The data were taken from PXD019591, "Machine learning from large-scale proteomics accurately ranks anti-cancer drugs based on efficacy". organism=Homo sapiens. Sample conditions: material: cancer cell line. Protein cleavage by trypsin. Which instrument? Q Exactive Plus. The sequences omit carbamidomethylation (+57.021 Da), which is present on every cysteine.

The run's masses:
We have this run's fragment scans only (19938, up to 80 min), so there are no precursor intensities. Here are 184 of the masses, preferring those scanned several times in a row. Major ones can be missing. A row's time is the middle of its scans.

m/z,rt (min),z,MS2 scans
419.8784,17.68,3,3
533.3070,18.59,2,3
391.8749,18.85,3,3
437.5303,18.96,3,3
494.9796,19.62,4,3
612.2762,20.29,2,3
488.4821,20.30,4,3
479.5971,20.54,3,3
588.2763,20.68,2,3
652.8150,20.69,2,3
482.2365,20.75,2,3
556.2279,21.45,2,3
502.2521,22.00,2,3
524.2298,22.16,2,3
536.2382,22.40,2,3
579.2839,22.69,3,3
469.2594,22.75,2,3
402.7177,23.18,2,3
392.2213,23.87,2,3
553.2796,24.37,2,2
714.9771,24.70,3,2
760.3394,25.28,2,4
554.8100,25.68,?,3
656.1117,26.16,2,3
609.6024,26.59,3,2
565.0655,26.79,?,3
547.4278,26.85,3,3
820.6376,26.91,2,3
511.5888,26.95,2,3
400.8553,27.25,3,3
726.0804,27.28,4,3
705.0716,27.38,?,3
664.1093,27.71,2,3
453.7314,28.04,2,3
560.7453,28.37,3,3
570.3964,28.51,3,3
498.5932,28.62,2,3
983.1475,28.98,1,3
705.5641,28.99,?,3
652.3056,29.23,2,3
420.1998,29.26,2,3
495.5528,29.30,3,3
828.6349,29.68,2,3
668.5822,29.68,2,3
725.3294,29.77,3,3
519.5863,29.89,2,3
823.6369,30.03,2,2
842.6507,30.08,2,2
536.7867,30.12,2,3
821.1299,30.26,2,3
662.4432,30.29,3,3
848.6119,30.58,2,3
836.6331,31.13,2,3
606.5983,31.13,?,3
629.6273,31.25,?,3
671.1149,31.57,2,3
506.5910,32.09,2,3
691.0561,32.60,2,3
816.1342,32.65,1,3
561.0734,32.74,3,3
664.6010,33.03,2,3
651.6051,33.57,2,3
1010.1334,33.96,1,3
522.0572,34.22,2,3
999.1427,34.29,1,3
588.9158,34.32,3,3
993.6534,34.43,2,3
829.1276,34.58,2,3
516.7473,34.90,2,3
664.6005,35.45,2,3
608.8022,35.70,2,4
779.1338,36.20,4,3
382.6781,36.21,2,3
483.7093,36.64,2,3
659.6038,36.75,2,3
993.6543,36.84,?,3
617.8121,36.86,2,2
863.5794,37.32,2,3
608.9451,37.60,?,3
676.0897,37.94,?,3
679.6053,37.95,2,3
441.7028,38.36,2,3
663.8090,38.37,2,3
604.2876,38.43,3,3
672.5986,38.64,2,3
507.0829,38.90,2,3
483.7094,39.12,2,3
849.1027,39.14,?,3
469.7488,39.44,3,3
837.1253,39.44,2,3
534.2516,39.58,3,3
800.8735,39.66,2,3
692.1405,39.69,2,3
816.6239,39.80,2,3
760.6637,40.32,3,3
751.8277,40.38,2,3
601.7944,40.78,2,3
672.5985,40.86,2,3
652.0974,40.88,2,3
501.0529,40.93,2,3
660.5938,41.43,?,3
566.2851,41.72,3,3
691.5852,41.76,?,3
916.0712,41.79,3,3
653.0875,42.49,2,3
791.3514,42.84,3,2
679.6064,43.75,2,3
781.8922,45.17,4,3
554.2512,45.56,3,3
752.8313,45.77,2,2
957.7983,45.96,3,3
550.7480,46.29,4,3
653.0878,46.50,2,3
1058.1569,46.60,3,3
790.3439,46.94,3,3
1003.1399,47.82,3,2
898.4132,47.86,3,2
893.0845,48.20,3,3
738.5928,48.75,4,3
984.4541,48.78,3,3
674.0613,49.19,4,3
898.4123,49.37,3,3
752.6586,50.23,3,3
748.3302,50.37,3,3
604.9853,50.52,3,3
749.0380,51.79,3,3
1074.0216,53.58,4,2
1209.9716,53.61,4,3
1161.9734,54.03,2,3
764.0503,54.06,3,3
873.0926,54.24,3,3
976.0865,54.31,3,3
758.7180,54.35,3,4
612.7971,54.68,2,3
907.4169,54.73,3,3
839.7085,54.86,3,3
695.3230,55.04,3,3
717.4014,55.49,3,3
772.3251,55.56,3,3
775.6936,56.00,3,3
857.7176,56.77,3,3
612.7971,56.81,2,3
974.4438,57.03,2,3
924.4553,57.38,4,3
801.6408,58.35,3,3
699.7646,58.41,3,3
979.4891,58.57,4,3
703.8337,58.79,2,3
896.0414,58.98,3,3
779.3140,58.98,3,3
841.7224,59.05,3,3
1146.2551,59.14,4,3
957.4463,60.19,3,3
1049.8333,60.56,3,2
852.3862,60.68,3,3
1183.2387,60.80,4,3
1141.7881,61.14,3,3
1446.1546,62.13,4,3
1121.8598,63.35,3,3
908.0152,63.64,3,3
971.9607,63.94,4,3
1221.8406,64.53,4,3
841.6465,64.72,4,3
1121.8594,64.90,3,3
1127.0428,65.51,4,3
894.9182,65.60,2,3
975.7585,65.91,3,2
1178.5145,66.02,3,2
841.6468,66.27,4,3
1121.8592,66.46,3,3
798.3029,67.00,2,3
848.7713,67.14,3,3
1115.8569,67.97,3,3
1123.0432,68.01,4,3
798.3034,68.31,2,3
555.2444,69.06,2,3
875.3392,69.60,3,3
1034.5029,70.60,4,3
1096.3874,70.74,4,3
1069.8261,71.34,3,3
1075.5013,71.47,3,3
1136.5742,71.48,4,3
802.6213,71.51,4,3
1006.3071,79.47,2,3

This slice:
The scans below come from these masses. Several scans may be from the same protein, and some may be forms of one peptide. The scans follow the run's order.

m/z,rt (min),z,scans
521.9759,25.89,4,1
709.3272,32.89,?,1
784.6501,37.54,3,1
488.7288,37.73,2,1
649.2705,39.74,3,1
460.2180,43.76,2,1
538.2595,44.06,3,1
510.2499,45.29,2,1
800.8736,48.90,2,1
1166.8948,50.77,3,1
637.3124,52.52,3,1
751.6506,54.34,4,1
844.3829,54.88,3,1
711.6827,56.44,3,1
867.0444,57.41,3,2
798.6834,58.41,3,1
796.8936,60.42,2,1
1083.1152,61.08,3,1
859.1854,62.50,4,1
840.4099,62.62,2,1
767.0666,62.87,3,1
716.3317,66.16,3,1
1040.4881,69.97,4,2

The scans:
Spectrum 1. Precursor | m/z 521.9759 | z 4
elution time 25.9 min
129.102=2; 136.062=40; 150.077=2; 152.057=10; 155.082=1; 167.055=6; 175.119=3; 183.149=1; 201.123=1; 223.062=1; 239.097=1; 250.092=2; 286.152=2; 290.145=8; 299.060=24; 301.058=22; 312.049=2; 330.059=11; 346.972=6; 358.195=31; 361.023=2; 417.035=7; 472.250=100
Rank 1: unassigned

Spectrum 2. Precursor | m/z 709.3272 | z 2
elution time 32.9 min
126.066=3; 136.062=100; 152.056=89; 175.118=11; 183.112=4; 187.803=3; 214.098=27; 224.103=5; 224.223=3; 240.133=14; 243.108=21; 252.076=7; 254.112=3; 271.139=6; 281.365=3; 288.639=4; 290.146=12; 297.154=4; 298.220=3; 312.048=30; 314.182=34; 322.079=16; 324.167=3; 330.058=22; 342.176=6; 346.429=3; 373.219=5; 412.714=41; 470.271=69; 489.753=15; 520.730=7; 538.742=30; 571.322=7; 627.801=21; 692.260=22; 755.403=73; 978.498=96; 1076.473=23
Rank 1: GGVGAPGS[Phospho]PSTPPTR - 0.99
From: Protein phosphatase 1H (PPM1H, Q9ULR3)
What each peak is:
* 978.498 = y10-H3PO4
* 755.403 = y7
* 470.271 = y4
* 412.714 = y8-H3PO4(2+)
* 314.182 = a5
* 538.742 = y10(2+)
* 1076.473 = y10
* 322.079 = PGS[Phospho] internal
* 489.753 = y10-H3PO4(2+)
* 175.118 = y1
* 571.322 = y5
* 271.139 = b4
* 342.176 = b5
* 373.219 = y3
* 324.167 = b5-H2O

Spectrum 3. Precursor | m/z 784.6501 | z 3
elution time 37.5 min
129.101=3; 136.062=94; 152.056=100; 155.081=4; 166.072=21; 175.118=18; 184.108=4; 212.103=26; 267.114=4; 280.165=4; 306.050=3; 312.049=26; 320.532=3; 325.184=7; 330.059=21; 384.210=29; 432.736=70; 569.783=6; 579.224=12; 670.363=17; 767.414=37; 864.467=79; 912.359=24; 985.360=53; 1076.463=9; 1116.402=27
Rank 1: RTTSS[Phospho]ANNPNLMYQDECDR - 0.30 / RTTS[Phospho]SANNPNLMYQDECDR - 0.30 / RTT[Phospho]SSANNPNLMYQDECDR - 0.15 / RT[Phospho]TSSANNPNLMYQDECDR - 0.15
The site of the modification is ambiguous.
From: Probable ATP-dependent RNA helicase DDX17 (DDX17, Q92841)
What each peak is for the first candidate:
* 985.360 = y7
* 1116.402 = y8
* 912.359 = b8
* 175.118 = y1
* 579.224 = y4
* 325.184 = PNL internal
* 569.783 = b11-H3PO4(2+)

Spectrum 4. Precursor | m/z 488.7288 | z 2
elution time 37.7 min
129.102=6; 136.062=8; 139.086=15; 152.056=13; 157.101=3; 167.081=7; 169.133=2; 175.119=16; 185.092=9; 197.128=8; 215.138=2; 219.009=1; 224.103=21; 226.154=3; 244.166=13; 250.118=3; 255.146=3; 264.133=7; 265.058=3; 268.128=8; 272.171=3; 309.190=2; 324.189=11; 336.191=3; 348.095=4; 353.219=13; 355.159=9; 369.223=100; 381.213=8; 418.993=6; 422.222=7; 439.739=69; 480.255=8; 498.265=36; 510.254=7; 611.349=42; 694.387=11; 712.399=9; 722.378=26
Rank 1: S[Phospho]PTLEPPR - 0.99
From: Nonsense-mediated mRNA decay factor SMG5 (SMG5, Q9UPR3)
What each peak is:
* 369.223 = y3
* 439.739 = precursor-H3PO4(2+)
* 611.349 = y5
* 498.265 = y4
* 175.119 = y1
* 694.387 = y6-H2O
* 712.399 = y6
* 480.255 = y4-H2O
* 381.213 = b4-H3PO4
* 268.128 = b3-H3PO4
* 197.128 = TL-H2O internal
* 510.254 = b5-H3PO4
* 167.081 = b2-H3PO4
* 348.095 = b3-H2O
* 265.058 = b2
* 255.146 = y2-NH3
* 272.171 = y2
* 215.138 = TL internal

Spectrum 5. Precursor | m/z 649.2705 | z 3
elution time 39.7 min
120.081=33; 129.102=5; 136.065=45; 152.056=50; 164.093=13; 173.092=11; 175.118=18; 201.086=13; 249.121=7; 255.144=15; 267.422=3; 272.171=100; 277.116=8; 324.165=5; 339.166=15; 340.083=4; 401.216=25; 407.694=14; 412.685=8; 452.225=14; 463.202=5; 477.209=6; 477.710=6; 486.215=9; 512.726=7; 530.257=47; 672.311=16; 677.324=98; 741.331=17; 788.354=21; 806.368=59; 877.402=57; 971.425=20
Rank 1: VSHQGYS[Phospho]TEAEFEEPR - 0.70 / VSHQGYST[Phospho]EAEFEEPR - 0.25
The site of the modification is ambiguous.
From: Alpha-2-macroglobulin receptor-associated protein (LRPAP1, P30533)
What each peak is for the first candidate:
* 272.171 = y2
* 677.324 = y5
* 806.368 = y6
* 877.402 = y7
* 530.257 = y4
* 120.081 = imm(F)
* 401.216 = y3
* 788.354 = y6-H2O
* 971.425 = b9-H3PO4
* 175.118 = y1
* 741.331 = b7-H3PO4
* 672.311 = b6
* 255.144 = y2-NH3
* 339.166 = y5(2+)
* 452.225 = b4
* 201.086 = EA internal
* 173.092 = EA-CO internal
* 486.215 = b9-H3PO4(2+)
* 277.116 = EF internal
* 249.121 = EF-CO internal
* 324.165 = b3

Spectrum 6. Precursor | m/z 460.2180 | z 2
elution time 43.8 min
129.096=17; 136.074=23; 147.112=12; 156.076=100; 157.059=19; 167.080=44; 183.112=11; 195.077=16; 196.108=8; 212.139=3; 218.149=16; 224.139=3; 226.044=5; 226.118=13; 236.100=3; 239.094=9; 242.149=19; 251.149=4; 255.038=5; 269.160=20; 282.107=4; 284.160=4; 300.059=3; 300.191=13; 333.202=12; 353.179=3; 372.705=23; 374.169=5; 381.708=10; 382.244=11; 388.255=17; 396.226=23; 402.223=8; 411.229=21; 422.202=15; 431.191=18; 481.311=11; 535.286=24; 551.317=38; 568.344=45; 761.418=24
Rank 1: SS[Phospho]PSVLIH - 0.50 / S[Phospho]SPSVLIH - 0.45
The site of the modification is ambiguous.
From: Ankycorbin (RAI14, Q9P0K7)
What each peak is for the first candidate:
* 156.076 = y1
* 568.344 = y5
* 411.229 = precursor-H3PO4(2+)
* 269.160 = y2
* 157.059 = b2-H3PO4
* 300.191 = SVL internal
* 333.202 = y6(2+)
* 382.244 = y3
* 481.311 = y4
* 255.038 = b2
* 284.160 = PSV internal
* 251.149 = y2-H2O

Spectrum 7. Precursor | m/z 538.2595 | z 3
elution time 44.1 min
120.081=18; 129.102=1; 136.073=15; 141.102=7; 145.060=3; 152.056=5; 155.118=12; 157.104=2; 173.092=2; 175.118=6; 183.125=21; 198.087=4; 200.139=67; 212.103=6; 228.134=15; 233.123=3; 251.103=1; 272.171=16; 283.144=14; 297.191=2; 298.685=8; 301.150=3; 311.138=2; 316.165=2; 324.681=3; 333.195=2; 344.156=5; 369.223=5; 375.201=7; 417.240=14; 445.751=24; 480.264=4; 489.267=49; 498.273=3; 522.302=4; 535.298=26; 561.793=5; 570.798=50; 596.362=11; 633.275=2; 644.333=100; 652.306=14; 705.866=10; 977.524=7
Rank 1: NIFYSGPAS[Phospho]PARPR - 0.70
From: ATPase family AAA domain-containing protein 2 (ATAD2, Q6PL18), if the peptide is right
What each peak is:
* 644.333 = y12-H3PO4(2+)
* 200.139 = a2
* 570.798 = y11-H3PO4(2+)
* 489.267 = y10-H3PO4(2+)
* 445.751 = y9-H3PO4(2+)
* 120.081 = imm(F)
* 272.171 = y2
* 136.073 = imm(Y)
* 228.134 = b2
* 417.240 = y8-H3PO4(2+)
* 283.144 = FY-CO internal
* 596.362 = y5
* 298.685 = y5(2+)
* 375.201 = b3
* 977.524 = y10-H3PO4
* 175.118 = y1
* 145.060 = SG internal
* 333.195 = y6-H3PO4(2+)
* 311.138 = FY internal
* 251.103 = YS internal

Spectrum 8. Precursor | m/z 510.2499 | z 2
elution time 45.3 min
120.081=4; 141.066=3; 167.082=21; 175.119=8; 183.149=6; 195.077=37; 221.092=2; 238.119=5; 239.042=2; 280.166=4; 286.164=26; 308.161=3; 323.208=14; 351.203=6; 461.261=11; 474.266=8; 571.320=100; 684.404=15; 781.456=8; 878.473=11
Rank 1: AS[Phospho]PLPGLER - 0.99
From: Serine/threonine-protein kinase MARK2 (MARK2, Q7KZI7)
What each peak is:
* 571.320 = y5
* 286.164 = y5(2+)
* 684.404 = y6
* 461.261 = precursor-H3PO4(2+)
* 781.456 = y7
* 175.119 = y1
* 474.266 = y4
* 351.203 = b4-H3PO4
* 238.119 = b3-H3PO4
* 141.066 = b2-H3PO4
* 239.042 = b2

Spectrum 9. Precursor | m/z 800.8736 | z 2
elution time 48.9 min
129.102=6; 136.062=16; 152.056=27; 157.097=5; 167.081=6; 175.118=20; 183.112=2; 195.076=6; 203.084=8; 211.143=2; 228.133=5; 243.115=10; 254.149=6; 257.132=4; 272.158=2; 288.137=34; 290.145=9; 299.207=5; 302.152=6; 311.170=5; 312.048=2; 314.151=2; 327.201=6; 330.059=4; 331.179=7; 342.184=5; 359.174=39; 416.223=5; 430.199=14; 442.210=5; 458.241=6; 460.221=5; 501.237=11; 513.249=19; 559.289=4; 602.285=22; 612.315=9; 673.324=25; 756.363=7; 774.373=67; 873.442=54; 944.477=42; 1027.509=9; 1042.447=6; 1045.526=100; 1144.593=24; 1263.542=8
Rank 1: GVMAVTAVTATAAS[Phospho]DR - 0.60 / GVMAVTAVTAT[Phospho]AASDR - 0.40
The site of the modification is ambiguous.
From: Hepatoma-derived growth factor-related protein 2 (HDGFL2, Q7Z4V5)
What each peak is for the first candidate:
* 1045.526 = y11-H3PO4
* 774.373 = y8-H3PO4
* 873.442 = y9-H3PO4
* 944.477 = y10-H3PO4
* 359.174 = b4
* 288.137 = b3
* 673.324 = y7-H3PO4
* 1144.593 = b13
* 602.285 = y6-H3PO4
* 175.118 = y1
* 430.199 = y4-H3PO4
* 501.237 = y5-H3PO4
* 612.315 = b7-H2O
* 290.145 = y2
* 203.084 = MA internal
* 331.179 = a4
* 458.241 = b5
* 302.152 = VMA internal
* 129.102 = a2
* 1042.447 = y10
* 254.149 = AVT-H2O internal
* 157.097 = b2
* 559.289 = b6
* 272.158 = AVT internal

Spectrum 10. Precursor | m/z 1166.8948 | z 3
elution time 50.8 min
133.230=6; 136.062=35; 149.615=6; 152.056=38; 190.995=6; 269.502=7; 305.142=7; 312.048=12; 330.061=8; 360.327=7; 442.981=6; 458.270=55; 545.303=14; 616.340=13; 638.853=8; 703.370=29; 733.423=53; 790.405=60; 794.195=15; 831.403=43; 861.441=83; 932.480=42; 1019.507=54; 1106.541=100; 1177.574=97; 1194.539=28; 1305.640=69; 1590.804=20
Rank 1: INKTS[Phospho]PVTASDPAGPSYAAATLQASSAASSASPVSR - 0.65 / INKT[Phospho]SPVTASDPAGPSYAAATLQASSAASSASPVSR - 0.10 / INKTSPVT[Phospho]ASDPAGPSYAAATLQASSAASSASPVSR - 0.10 / INKTSPVTAS[Phospho]DPAGPSYAAATLQASSAASSASPVSR - 0.05
The site of the modification is ambiguous.
From: DNA repair protein XRCC1 (XRCC1, P18887)
What each peak is for the first candidate:
* 1106.541 = y12
* 1177.574 = y13
* 861.441 = y9
* 1305.640 = y14
* 790.405 = y8
* 458.270 = y4
* 1019.507 = y11
* 932.480 = y10
* 703.370 = y7
* 1194.539 = b11
* 1590.804 = y17
* 545.303 = y5
* 616.340 = y6

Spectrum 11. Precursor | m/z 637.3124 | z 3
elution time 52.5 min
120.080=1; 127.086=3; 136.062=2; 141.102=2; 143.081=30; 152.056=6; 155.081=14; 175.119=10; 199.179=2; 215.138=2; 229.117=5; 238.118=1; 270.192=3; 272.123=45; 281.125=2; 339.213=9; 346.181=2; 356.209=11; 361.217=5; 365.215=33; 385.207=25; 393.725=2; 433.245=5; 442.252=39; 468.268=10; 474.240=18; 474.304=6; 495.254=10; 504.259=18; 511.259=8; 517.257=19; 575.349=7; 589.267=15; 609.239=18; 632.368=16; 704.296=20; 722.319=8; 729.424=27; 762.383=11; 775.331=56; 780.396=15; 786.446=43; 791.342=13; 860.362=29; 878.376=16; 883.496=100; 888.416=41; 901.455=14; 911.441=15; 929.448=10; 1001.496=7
Rank 1: RLS[Phospho]GDLSSMPGPGTLSVR - 0.99
From: Carbohydrate-responsive element-binding protein (MLXIPL, Q9NP71)
What each peak is:
* 883.496 = y9
* 786.446 = y8
* 442.252 = y9(2+)
* 365.215 = y7(2+)
* 729.424 = y7
* 385.207 = y8-NH3(2+)
* 609.239 = b5
* 878.376 = b8-H2O
* 632.368 = y6
* 155.081 = PG internal
* 791.342 = b7-H2O
* 356.209 = y7-H2O(2+)
* 175.119 = y1
* 929.448 = b9-H3PO4
* 339.213 = b3-H3PO4
* 722.319 = b6
* 511.259 = b5-H3PO4
* 575.349 = y5
* 474.304 = y4
* 361.217 = y3
* 433.245 = y9-H2O(2+)
* 229.117 = DL internal
* 270.192 = b2
* 127.086 = b2-NH3(2+)
* 215.138 = TL internal
* 393.725 = y8(2+)

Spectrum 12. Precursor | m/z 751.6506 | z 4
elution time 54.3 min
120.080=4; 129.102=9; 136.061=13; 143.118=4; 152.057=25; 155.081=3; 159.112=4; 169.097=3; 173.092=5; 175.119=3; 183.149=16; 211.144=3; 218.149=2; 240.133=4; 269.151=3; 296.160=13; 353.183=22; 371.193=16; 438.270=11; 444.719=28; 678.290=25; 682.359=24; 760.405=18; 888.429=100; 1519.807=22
Rank 1: EALGIPAAASFKHVSPAGAAVGIPLSEDEAK - 0.60
From: Bifunctional purine biosynthesis protein ATIC (ATIC, P31939), if the peptide is right
What each peak is:
* 888.429 = y8
* 444.719 = y8(2+)
* 678.290 = y6
* 353.183 = b4-H2O
* 371.193 = b4
* 183.149 = IP-CO internal
* 296.160 = b3-H2O
* 129.102 = y1-H2O
* 173.092 = a2
* 120.080 = imm(F)
* 240.133 = PAA internal
* 169.097 = PA internal
* 211.144 = IP internal
* 218.149 = y2

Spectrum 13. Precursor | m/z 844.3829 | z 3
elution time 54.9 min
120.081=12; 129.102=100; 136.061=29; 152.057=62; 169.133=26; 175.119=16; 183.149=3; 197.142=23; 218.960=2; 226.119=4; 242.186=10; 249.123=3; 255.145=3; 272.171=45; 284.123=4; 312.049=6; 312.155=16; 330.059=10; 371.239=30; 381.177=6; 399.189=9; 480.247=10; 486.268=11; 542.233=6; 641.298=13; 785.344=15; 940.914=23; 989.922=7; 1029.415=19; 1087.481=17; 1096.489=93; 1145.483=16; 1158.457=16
Rank 1: KLPVDSVFNKFEDEDS[Phospho]DDVPR - 0.90
From: RNA-binding protein 25 (RBM25, P49756)
What each peak is:
* 1096.489 = y19-H3PO4(2+)
* 272.171 = y2
* 371.239 = y3
* 940.914 = y16-H3PO4(2+)
* 1029.415 = y9-H3PO4
* 1158.457 = y10-H3PO4
* 312.155 = PVD internal
* 1145.483 = y19(2+)
* 175.119 = y1
* 785.344 = y7-H3PO4
* 120.081 = imm(F)
* 486.268 = y4
* 242.186 = b2
* 399.189 = PVDS internal
* 255.145 = y2-NH3

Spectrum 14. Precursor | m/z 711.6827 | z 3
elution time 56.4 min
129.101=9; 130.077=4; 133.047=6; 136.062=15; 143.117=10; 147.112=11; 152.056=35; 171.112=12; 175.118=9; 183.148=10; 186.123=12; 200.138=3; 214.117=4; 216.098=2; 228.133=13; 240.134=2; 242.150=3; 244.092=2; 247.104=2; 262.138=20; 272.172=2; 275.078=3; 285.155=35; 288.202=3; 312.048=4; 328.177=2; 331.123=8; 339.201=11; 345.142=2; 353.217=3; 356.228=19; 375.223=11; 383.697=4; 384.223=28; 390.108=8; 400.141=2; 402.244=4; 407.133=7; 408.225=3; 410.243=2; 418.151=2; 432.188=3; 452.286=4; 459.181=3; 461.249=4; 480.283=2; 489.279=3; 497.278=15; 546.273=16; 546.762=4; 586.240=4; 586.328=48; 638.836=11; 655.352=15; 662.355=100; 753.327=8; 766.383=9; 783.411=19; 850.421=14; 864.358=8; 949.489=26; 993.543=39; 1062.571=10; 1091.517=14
Rank 1: GLNVIGASDQSPLQS[Phospho]PSNLR - 0.99
From: Pleckstrin homology domain-containing family A member 5 (PLEKHA5, Q9HAU0)
What each peak is:
* 586.328 = y5
* 993.543 = y9-H3PO4
* 285.155 = b3
* 384.223 = b4
* 356.228 = a4
* 783.411 = y7-H3PO4
* 497.278 = y9-H3PO4(2+)
* 655.352 = y6-H3PO4
* 1091.517 = y9
* 228.133 = LN internal
* 186.123 = NV-CO internal
* 171.112 = b2
* 339.201 = PLQ internal
* 143.117 = a2
* 175.118 = y1
* 753.327 = y6
* 331.123 = SDQ internal
* 864.358 = y7-NH3
* 402.244 = y3
* 214.117 = NV internal
* 432.188 = y7-H2O(2+)
* 489.279 = y4
* 288.202 = y2
* 200.138 = LN-CO internal
* 242.150 = LQ internal
* 480.283 = b5-NH3
* 244.092 = DQ internal
* 216.098 = QS internal
* 328.177 = y6-H3PO4(2+)

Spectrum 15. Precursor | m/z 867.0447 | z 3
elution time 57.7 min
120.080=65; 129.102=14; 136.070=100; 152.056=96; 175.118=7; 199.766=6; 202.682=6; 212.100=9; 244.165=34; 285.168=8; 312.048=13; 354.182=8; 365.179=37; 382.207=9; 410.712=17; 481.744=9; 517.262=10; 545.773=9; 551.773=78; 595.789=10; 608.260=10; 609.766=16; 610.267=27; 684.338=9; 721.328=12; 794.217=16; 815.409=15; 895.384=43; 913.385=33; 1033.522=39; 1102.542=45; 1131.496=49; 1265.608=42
Rank 1: RQS[Phospho]FGGSLFAYSPGGAHGMLSS[Phospho]PK - 0.40 / RQS[Phospho]FGGSLFAYSPGGAHGMLS[Phospho]SPK - 0.20 / RQSFGGS[Phospho]LFAYSPGGAHGMLSS[Phospho]PK - 0.10 / RQS[Phospho]FGGSLFAYS[Phospho]PGGAHGMLSSPK - 0.10
The site of the modification is ambiguous.
From: AT-rich interactive domain-containing protein 3A (ARID3A, Q99856), if the peptide is right
What each peak is for the first candidate:
* 120.080 = imm(F)
* 1131.496 = b10
* 895.384 = b8-H2O
* 1033.522 = b10-H3PO4
* 244.165 = y2
* 913.385 = b8
* 609.766 = y12(2+)
* 815.409 = b8-H3PO4
* 129.102 = y1-H2O
* 517.262 = b10-H3PO4(2+)
* 481.744 = b9-H3PO4(2+)
* 212.100 = PGG internal
* 354.182 = b3-H3PO4
* 285.168 = b2

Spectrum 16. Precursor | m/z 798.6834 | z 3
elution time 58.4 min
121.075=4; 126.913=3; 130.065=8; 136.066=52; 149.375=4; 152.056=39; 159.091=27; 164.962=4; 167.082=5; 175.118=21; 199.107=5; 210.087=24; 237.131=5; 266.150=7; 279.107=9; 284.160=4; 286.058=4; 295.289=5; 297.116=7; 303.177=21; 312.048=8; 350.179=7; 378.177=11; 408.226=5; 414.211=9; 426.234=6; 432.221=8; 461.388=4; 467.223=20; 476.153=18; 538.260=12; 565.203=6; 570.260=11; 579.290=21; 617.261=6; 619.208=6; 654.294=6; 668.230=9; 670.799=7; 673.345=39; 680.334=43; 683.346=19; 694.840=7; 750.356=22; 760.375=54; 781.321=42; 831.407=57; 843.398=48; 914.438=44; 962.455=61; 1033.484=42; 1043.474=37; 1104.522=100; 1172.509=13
Rank 1: RQS[Phospho]TDLPTGWEEAYTFEGAR - 0.50 / RQST[Phospho]DLPTGWEEAYTFEGAR - 0.45
The site of the modification is ambiguous.
From: Pleckstrin homology domain-containing family A member 5 (PLEKHA5, Q9HAU0)
What each peak is for the first candidate:
* 843.398 = y7
* 914.438 = y8
* 680.334 = y6
* 781.321 = b6
* 1043.474 = y9
* 159.091 = imm(W)
* 175.118 = y1
* 303.177 = y3
* 579.290 = y5
* 683.346 = b6-H3PO4
* 1172.509 = y10
* 570.260 = b5-H3PO4
* 414.211 = y4-H2O
* 668.230 = b5
* 432.221 = y4
* 670.799 = y11-H2O(2+)

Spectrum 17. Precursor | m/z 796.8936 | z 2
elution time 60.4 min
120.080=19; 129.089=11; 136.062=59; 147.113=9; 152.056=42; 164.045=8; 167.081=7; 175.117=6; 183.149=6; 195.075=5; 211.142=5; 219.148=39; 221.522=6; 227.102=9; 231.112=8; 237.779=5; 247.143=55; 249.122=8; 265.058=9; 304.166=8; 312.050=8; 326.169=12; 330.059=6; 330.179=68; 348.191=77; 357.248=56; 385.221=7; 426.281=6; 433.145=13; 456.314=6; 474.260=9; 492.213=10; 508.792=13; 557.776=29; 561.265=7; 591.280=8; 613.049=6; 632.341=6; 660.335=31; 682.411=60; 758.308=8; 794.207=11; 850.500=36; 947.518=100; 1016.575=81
Rank 1: VFTMPS[Phospho]PAPEVPLK - 0.99
From: Nuclear pore complex protein Nup98-Nup96 (NUP98, P52948)
What each peak is:
* 1016.575 = y10-H3PO4
* 348.191 = b3
* 330.179 = b3-H2O
* 682.411 = y6
* 357.248 = y3
* 247.143 = b2
* 219.148 = a2
* 850.500 = y8
* 557.776 = y10(2+)
* 120.080 = imm(F)
* 508.792 = y10-H3PO4(2+)
* 433.145 = PS[Phospho]PA internal
* 326.169 = PEV internal
* 147.113 = y1
* 265.058 = PS[Phospho] internal
* 227.102 = PE internal
* 249.122 = FT internal
* 231.112 = FT-H2O internal
* 456.314 = y4
* 183.149 = PL-CO internal
* 211.142 = PL internal

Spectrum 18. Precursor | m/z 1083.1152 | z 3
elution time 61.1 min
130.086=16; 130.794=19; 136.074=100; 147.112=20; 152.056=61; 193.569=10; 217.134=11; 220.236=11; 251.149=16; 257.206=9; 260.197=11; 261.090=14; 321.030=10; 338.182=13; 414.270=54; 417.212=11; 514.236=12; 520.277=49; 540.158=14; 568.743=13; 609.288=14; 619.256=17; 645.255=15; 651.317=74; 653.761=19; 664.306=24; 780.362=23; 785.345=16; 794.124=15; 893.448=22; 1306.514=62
Rank 1: HLSPNDNENDTSYVIES[Phospho]DEDLEMEMLK - 0.55 / HLSPNDNENDTS[Phospho]YVIESDEDLEMEMLK - 0.25 / HLSPNDNENDT[Phospho]SYVIESDEDLEMEMLK - 0.05
The site of the modification is ambiguous.
From: Bifunctional 3'-5' exonuclease/ATP-dependent helicase WRN (WRN, Q14191)
What each peak is for the first candidate:
* 136.074 = imm(Y)
* 651.317 = y5
* 1306.514 = b12-H2O
* 520.277 = y4
* 664.306 = b6
* 780.362 = y6
* 893.448 = y7
* 147.112 = y1
* 653.761 = b12-H2O(2+)
* 619.256 = b11(2+)
* 130.086 = y1-NH3
* 251.149 = b2
* 261.090 = EM internal
* 568.743 = b10(2+)
* 338.182 = b3
* 260.197 = y2

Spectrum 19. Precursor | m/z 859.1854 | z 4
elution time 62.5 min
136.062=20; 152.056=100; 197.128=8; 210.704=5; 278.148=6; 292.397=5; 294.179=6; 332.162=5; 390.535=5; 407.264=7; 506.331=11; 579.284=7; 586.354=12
Rank 1: VPPVLPAPLTPHGTS[Phospho]PVGPPTPPPAPT[Phospho]DPQLTK - 0.10 / VPPVLPAPLTPHGTS[Phospho]PVGPPT[Phospho]PPPAPTDPQLTK - 0.10 / VPPVLPAPLTPHGTSPVGPPT[Phospho]PPPAPT[Phospho]DPQLTK - 0.10 / VPPVLPAPLT[Phospho]PHGTSPVGPPTPPPAPT[Phospho]DPQLTK - 0.05
The site of the modification is ambiguous.
From: Centrosomal protein of 170 kDa protein B (CEP170B, Q9Y4F5), if the peptide is right
What each peak is for the first candidate:
* 586.354 = y5
* 506.331 = b5
* 197.128 = b2
* 294.179 = b3

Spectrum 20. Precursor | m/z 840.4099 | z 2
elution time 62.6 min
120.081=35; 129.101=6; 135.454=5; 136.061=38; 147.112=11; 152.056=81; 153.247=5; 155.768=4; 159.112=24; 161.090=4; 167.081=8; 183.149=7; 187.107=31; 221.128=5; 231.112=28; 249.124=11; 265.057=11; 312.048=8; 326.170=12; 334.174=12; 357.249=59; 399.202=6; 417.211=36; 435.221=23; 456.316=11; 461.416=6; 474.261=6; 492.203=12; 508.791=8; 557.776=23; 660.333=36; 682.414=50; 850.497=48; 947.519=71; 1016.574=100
Against scan 17, this peptide measures about 87.03 Da heavier. Shared peaks include scan 17's y1, y3, y4, y6, y8 and y10(2+). Moved by the same mass: scan 17's b2 to 334.174 (b3 here), b3 to 435.221 (b4 here).
Rank 1: SVFTMPS[Phospho]PAPEVPLK - 0.99
From: Nuclear pore complex protein Nup98-Nup96 (NUP98, P52948)
What each peak is:
* 1016.574 = y10-H3PO4
* 357.249 = y3
* 682.414 = y6
* 850.497 = y8
* 417.211 = b4-H2O
* 120.081 = imm(F)
* 187.107 = b2
* 231.112 = FT-H2O internal
* 159.112 = a2
* 435.221 = b4
* 557.776 = y10(2+)
* 334.174 = b3
* 326.170 = PEV internal
* 249.124 = FT internal
* 456.316 = y4
* 147.112 = y1
* 265.057 = PS[Phospho] internal
* 508.791 = y10-H3PO4(2+)
* 129.101 = y1-H2O
* 221.128 = FT-CO internal

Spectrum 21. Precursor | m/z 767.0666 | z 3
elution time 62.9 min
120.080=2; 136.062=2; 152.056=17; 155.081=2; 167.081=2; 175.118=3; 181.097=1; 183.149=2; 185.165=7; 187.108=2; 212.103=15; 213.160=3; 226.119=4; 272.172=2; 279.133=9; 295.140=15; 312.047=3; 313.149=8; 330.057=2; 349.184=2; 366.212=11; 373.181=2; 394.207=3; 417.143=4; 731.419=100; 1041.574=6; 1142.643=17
Rank 1: LVGTPNPST[Phospho]PLPNTVPQFIAR - 0.25 / LVGT[Phospho]PNPSTPLPNTVPQFIAR - 0.20 / LVGTPNPS[Phospho]TPLPNTVPQFIAR - 0.10
The site of the modification is ambiguous.
From: RNA-binding protein with multiple splicing (RBPMS, Q93062), if the peptide is right
What each peak is for the first candidate:
* 731.419 = y6
* 1142.643 = y10
* 295.140 = TPN-H2O internal
* 212.103 = PN internal
* 366.212 = y6(2+)
* 313.149 = TPN internal
* 185.165 = a2
* 226.119 = PQ internal
* 213.160 = b2
* 175.118 = y1
* 120.080 = imm(F)

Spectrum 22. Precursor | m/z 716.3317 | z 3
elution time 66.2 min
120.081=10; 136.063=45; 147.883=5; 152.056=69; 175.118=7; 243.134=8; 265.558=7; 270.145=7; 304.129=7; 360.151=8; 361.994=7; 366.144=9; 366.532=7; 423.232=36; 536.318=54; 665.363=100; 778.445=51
Rank 1: LSGQNAMGSQDS[Phospho]LLEITFR - 0.40 / LSGQNAMGS[Phospho]QDSLLEITFR - 0.30 / LS[Phospho]GQNAMGSQDSLLEITFR - 0.20
The site of the modification is ambiguous.
From: Carboxyl-terminal PDZ ligand of neuronal nitric oxide synthase protein (NOS1AP, O75052)
What each peak is for the first candidate:
* 665.363 = y5
* 536.318 = y4
* 778.445 = y6
* 423.232 = y3
* 120.081 = imm(F)
* 243.134 = LE internal
* 175.118 = y1

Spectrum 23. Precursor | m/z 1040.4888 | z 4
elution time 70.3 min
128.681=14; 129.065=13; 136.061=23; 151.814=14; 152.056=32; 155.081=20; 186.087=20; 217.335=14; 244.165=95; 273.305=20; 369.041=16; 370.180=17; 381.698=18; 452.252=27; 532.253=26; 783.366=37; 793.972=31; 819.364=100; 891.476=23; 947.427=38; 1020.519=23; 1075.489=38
Rank 1: GPLPSPTAGLEESSGQGPSS[Phospho]PVALLGQVQDFQQSAECQPK - 0.40 / GPLPSPTAGLEESSGQGPS[Phospho]SPVALLGQVQDFQQSAECQPK - 0.10
The site of the modification is ambiguous.
From: Pleckstrin homology domain-containing family G member 3 (PLEKHG3, A1L390), if the peptide is right
What each peak is for the first candidate:
* 819.364 = y7
* 244.165 = y2
* 1075.489 = y9
* 947.427 = y8
* 452.252 = b5
* 532.253 = y4
* 1020.519 = b11
* 891.476 = b10
* 186.087 = GQ internal
* 155.081 = b2
* 129.065 = AG internal

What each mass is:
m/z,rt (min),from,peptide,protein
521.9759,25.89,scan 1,no label,-
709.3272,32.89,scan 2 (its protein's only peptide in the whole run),GGVGAPGS[Phospho]PSTPPTR,PPM1H (rests on one peptide)
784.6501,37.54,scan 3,RTTSS[Phospho]ANNPNLMYQDECDR (site uncertain),DDX17
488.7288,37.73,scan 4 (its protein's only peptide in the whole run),S[Phospho]PTLEPPR,SMG5 (rests on one peptide)
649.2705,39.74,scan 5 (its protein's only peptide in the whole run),VSHQGYS[Phospho]TEAEFEEPR (site uncertain),LRPAP1 (rests on one peptide)
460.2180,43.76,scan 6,SS[Phospho]PSVLIH (site uncertain),RAI14
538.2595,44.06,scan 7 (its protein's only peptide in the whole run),NIFYSGPAS[Phospho]PARPR (uncertain),"ATAD2, if the peptide is right (rests on one peptide)"
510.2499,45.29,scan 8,AS[Phospho]PLPGLER,MARK2
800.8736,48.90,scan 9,GVMAVTAVTATAAS[Phospho]DR (site uncertain),HDGFL2
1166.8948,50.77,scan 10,INKTS[Phospho]PVTASDPAGPSYAAATLQASSAASSASPVSR (site uncertain),XRCC1
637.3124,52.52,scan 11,RLS[Phospho]GDLSSMPGPGTLSVR,MLXIPL
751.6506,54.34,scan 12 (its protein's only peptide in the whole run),EALGIPAAASFKHVSPAGAAVGIPLSEDEAK (uncertain),"ATIC, if the peptide is right (rests on one peptide)"
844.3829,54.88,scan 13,KLPVDSVFNKFEDEDS[Phospho]DDVPR,RBM25
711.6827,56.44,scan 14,GLNVIGASDQSPLQS[Phospho]PSNLR,PLEKHA5
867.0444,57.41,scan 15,RQS[Phospho]FGGSLFAYSPGGAHGMLSS[Phospho]PK (only a guess),"ARID3A, if the peptide is right"
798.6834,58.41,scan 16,RQS[Phospho]TDLPTGWEEAYTFEGAR (site uncertain),PLEKHA5
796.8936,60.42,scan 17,VFTMPS[Phospho]PAPEVPLK,NUP98
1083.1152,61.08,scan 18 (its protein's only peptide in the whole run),HLSPNDNENDTSYVIES[Phospho]DEDLEMEMLK (site uncertain),WRN (rests on one peptide)
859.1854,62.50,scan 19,VPPVLPAPLTPHGTS[Phospho]PVGPPTPPPAPT[Phospho]DPQLTK (only a guess),"CEP170B, if the peptide is right"
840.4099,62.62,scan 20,SVFTMPS[Phospho]PAPEVPLK,NUP98
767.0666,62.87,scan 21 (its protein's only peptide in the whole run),LVGTPNPST[Phospho]PLPNTVPQFIAR (only a guess),"RBPMS, if the peptide is right (rests on one peptide)"
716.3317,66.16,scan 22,LSGQNAMGSQDS[Phospho]LLEITFR (site uncertain),NOS1AP
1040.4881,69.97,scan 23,GPLPSPTAGLEESSGQGPSS[Phospho]PVALLGQVQDFQQSAECQPK (only a guess),"PLEKHG3, if the peptide is right"

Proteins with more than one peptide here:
- Scans 14 and 16: 2 peptides of Pleckstrin homology domain-containing family A member 5 (PLEKHA5, Q9HAU0). These scans cover residues 53-72 and 923-942 of its 1116 residues.
- Scans 17 and 20: 2 peptides of Nuclear pore complex protein Nup98-Nup96 (NUP98, P52948). These scans cover residues 1093-1107 of its 1817 residues.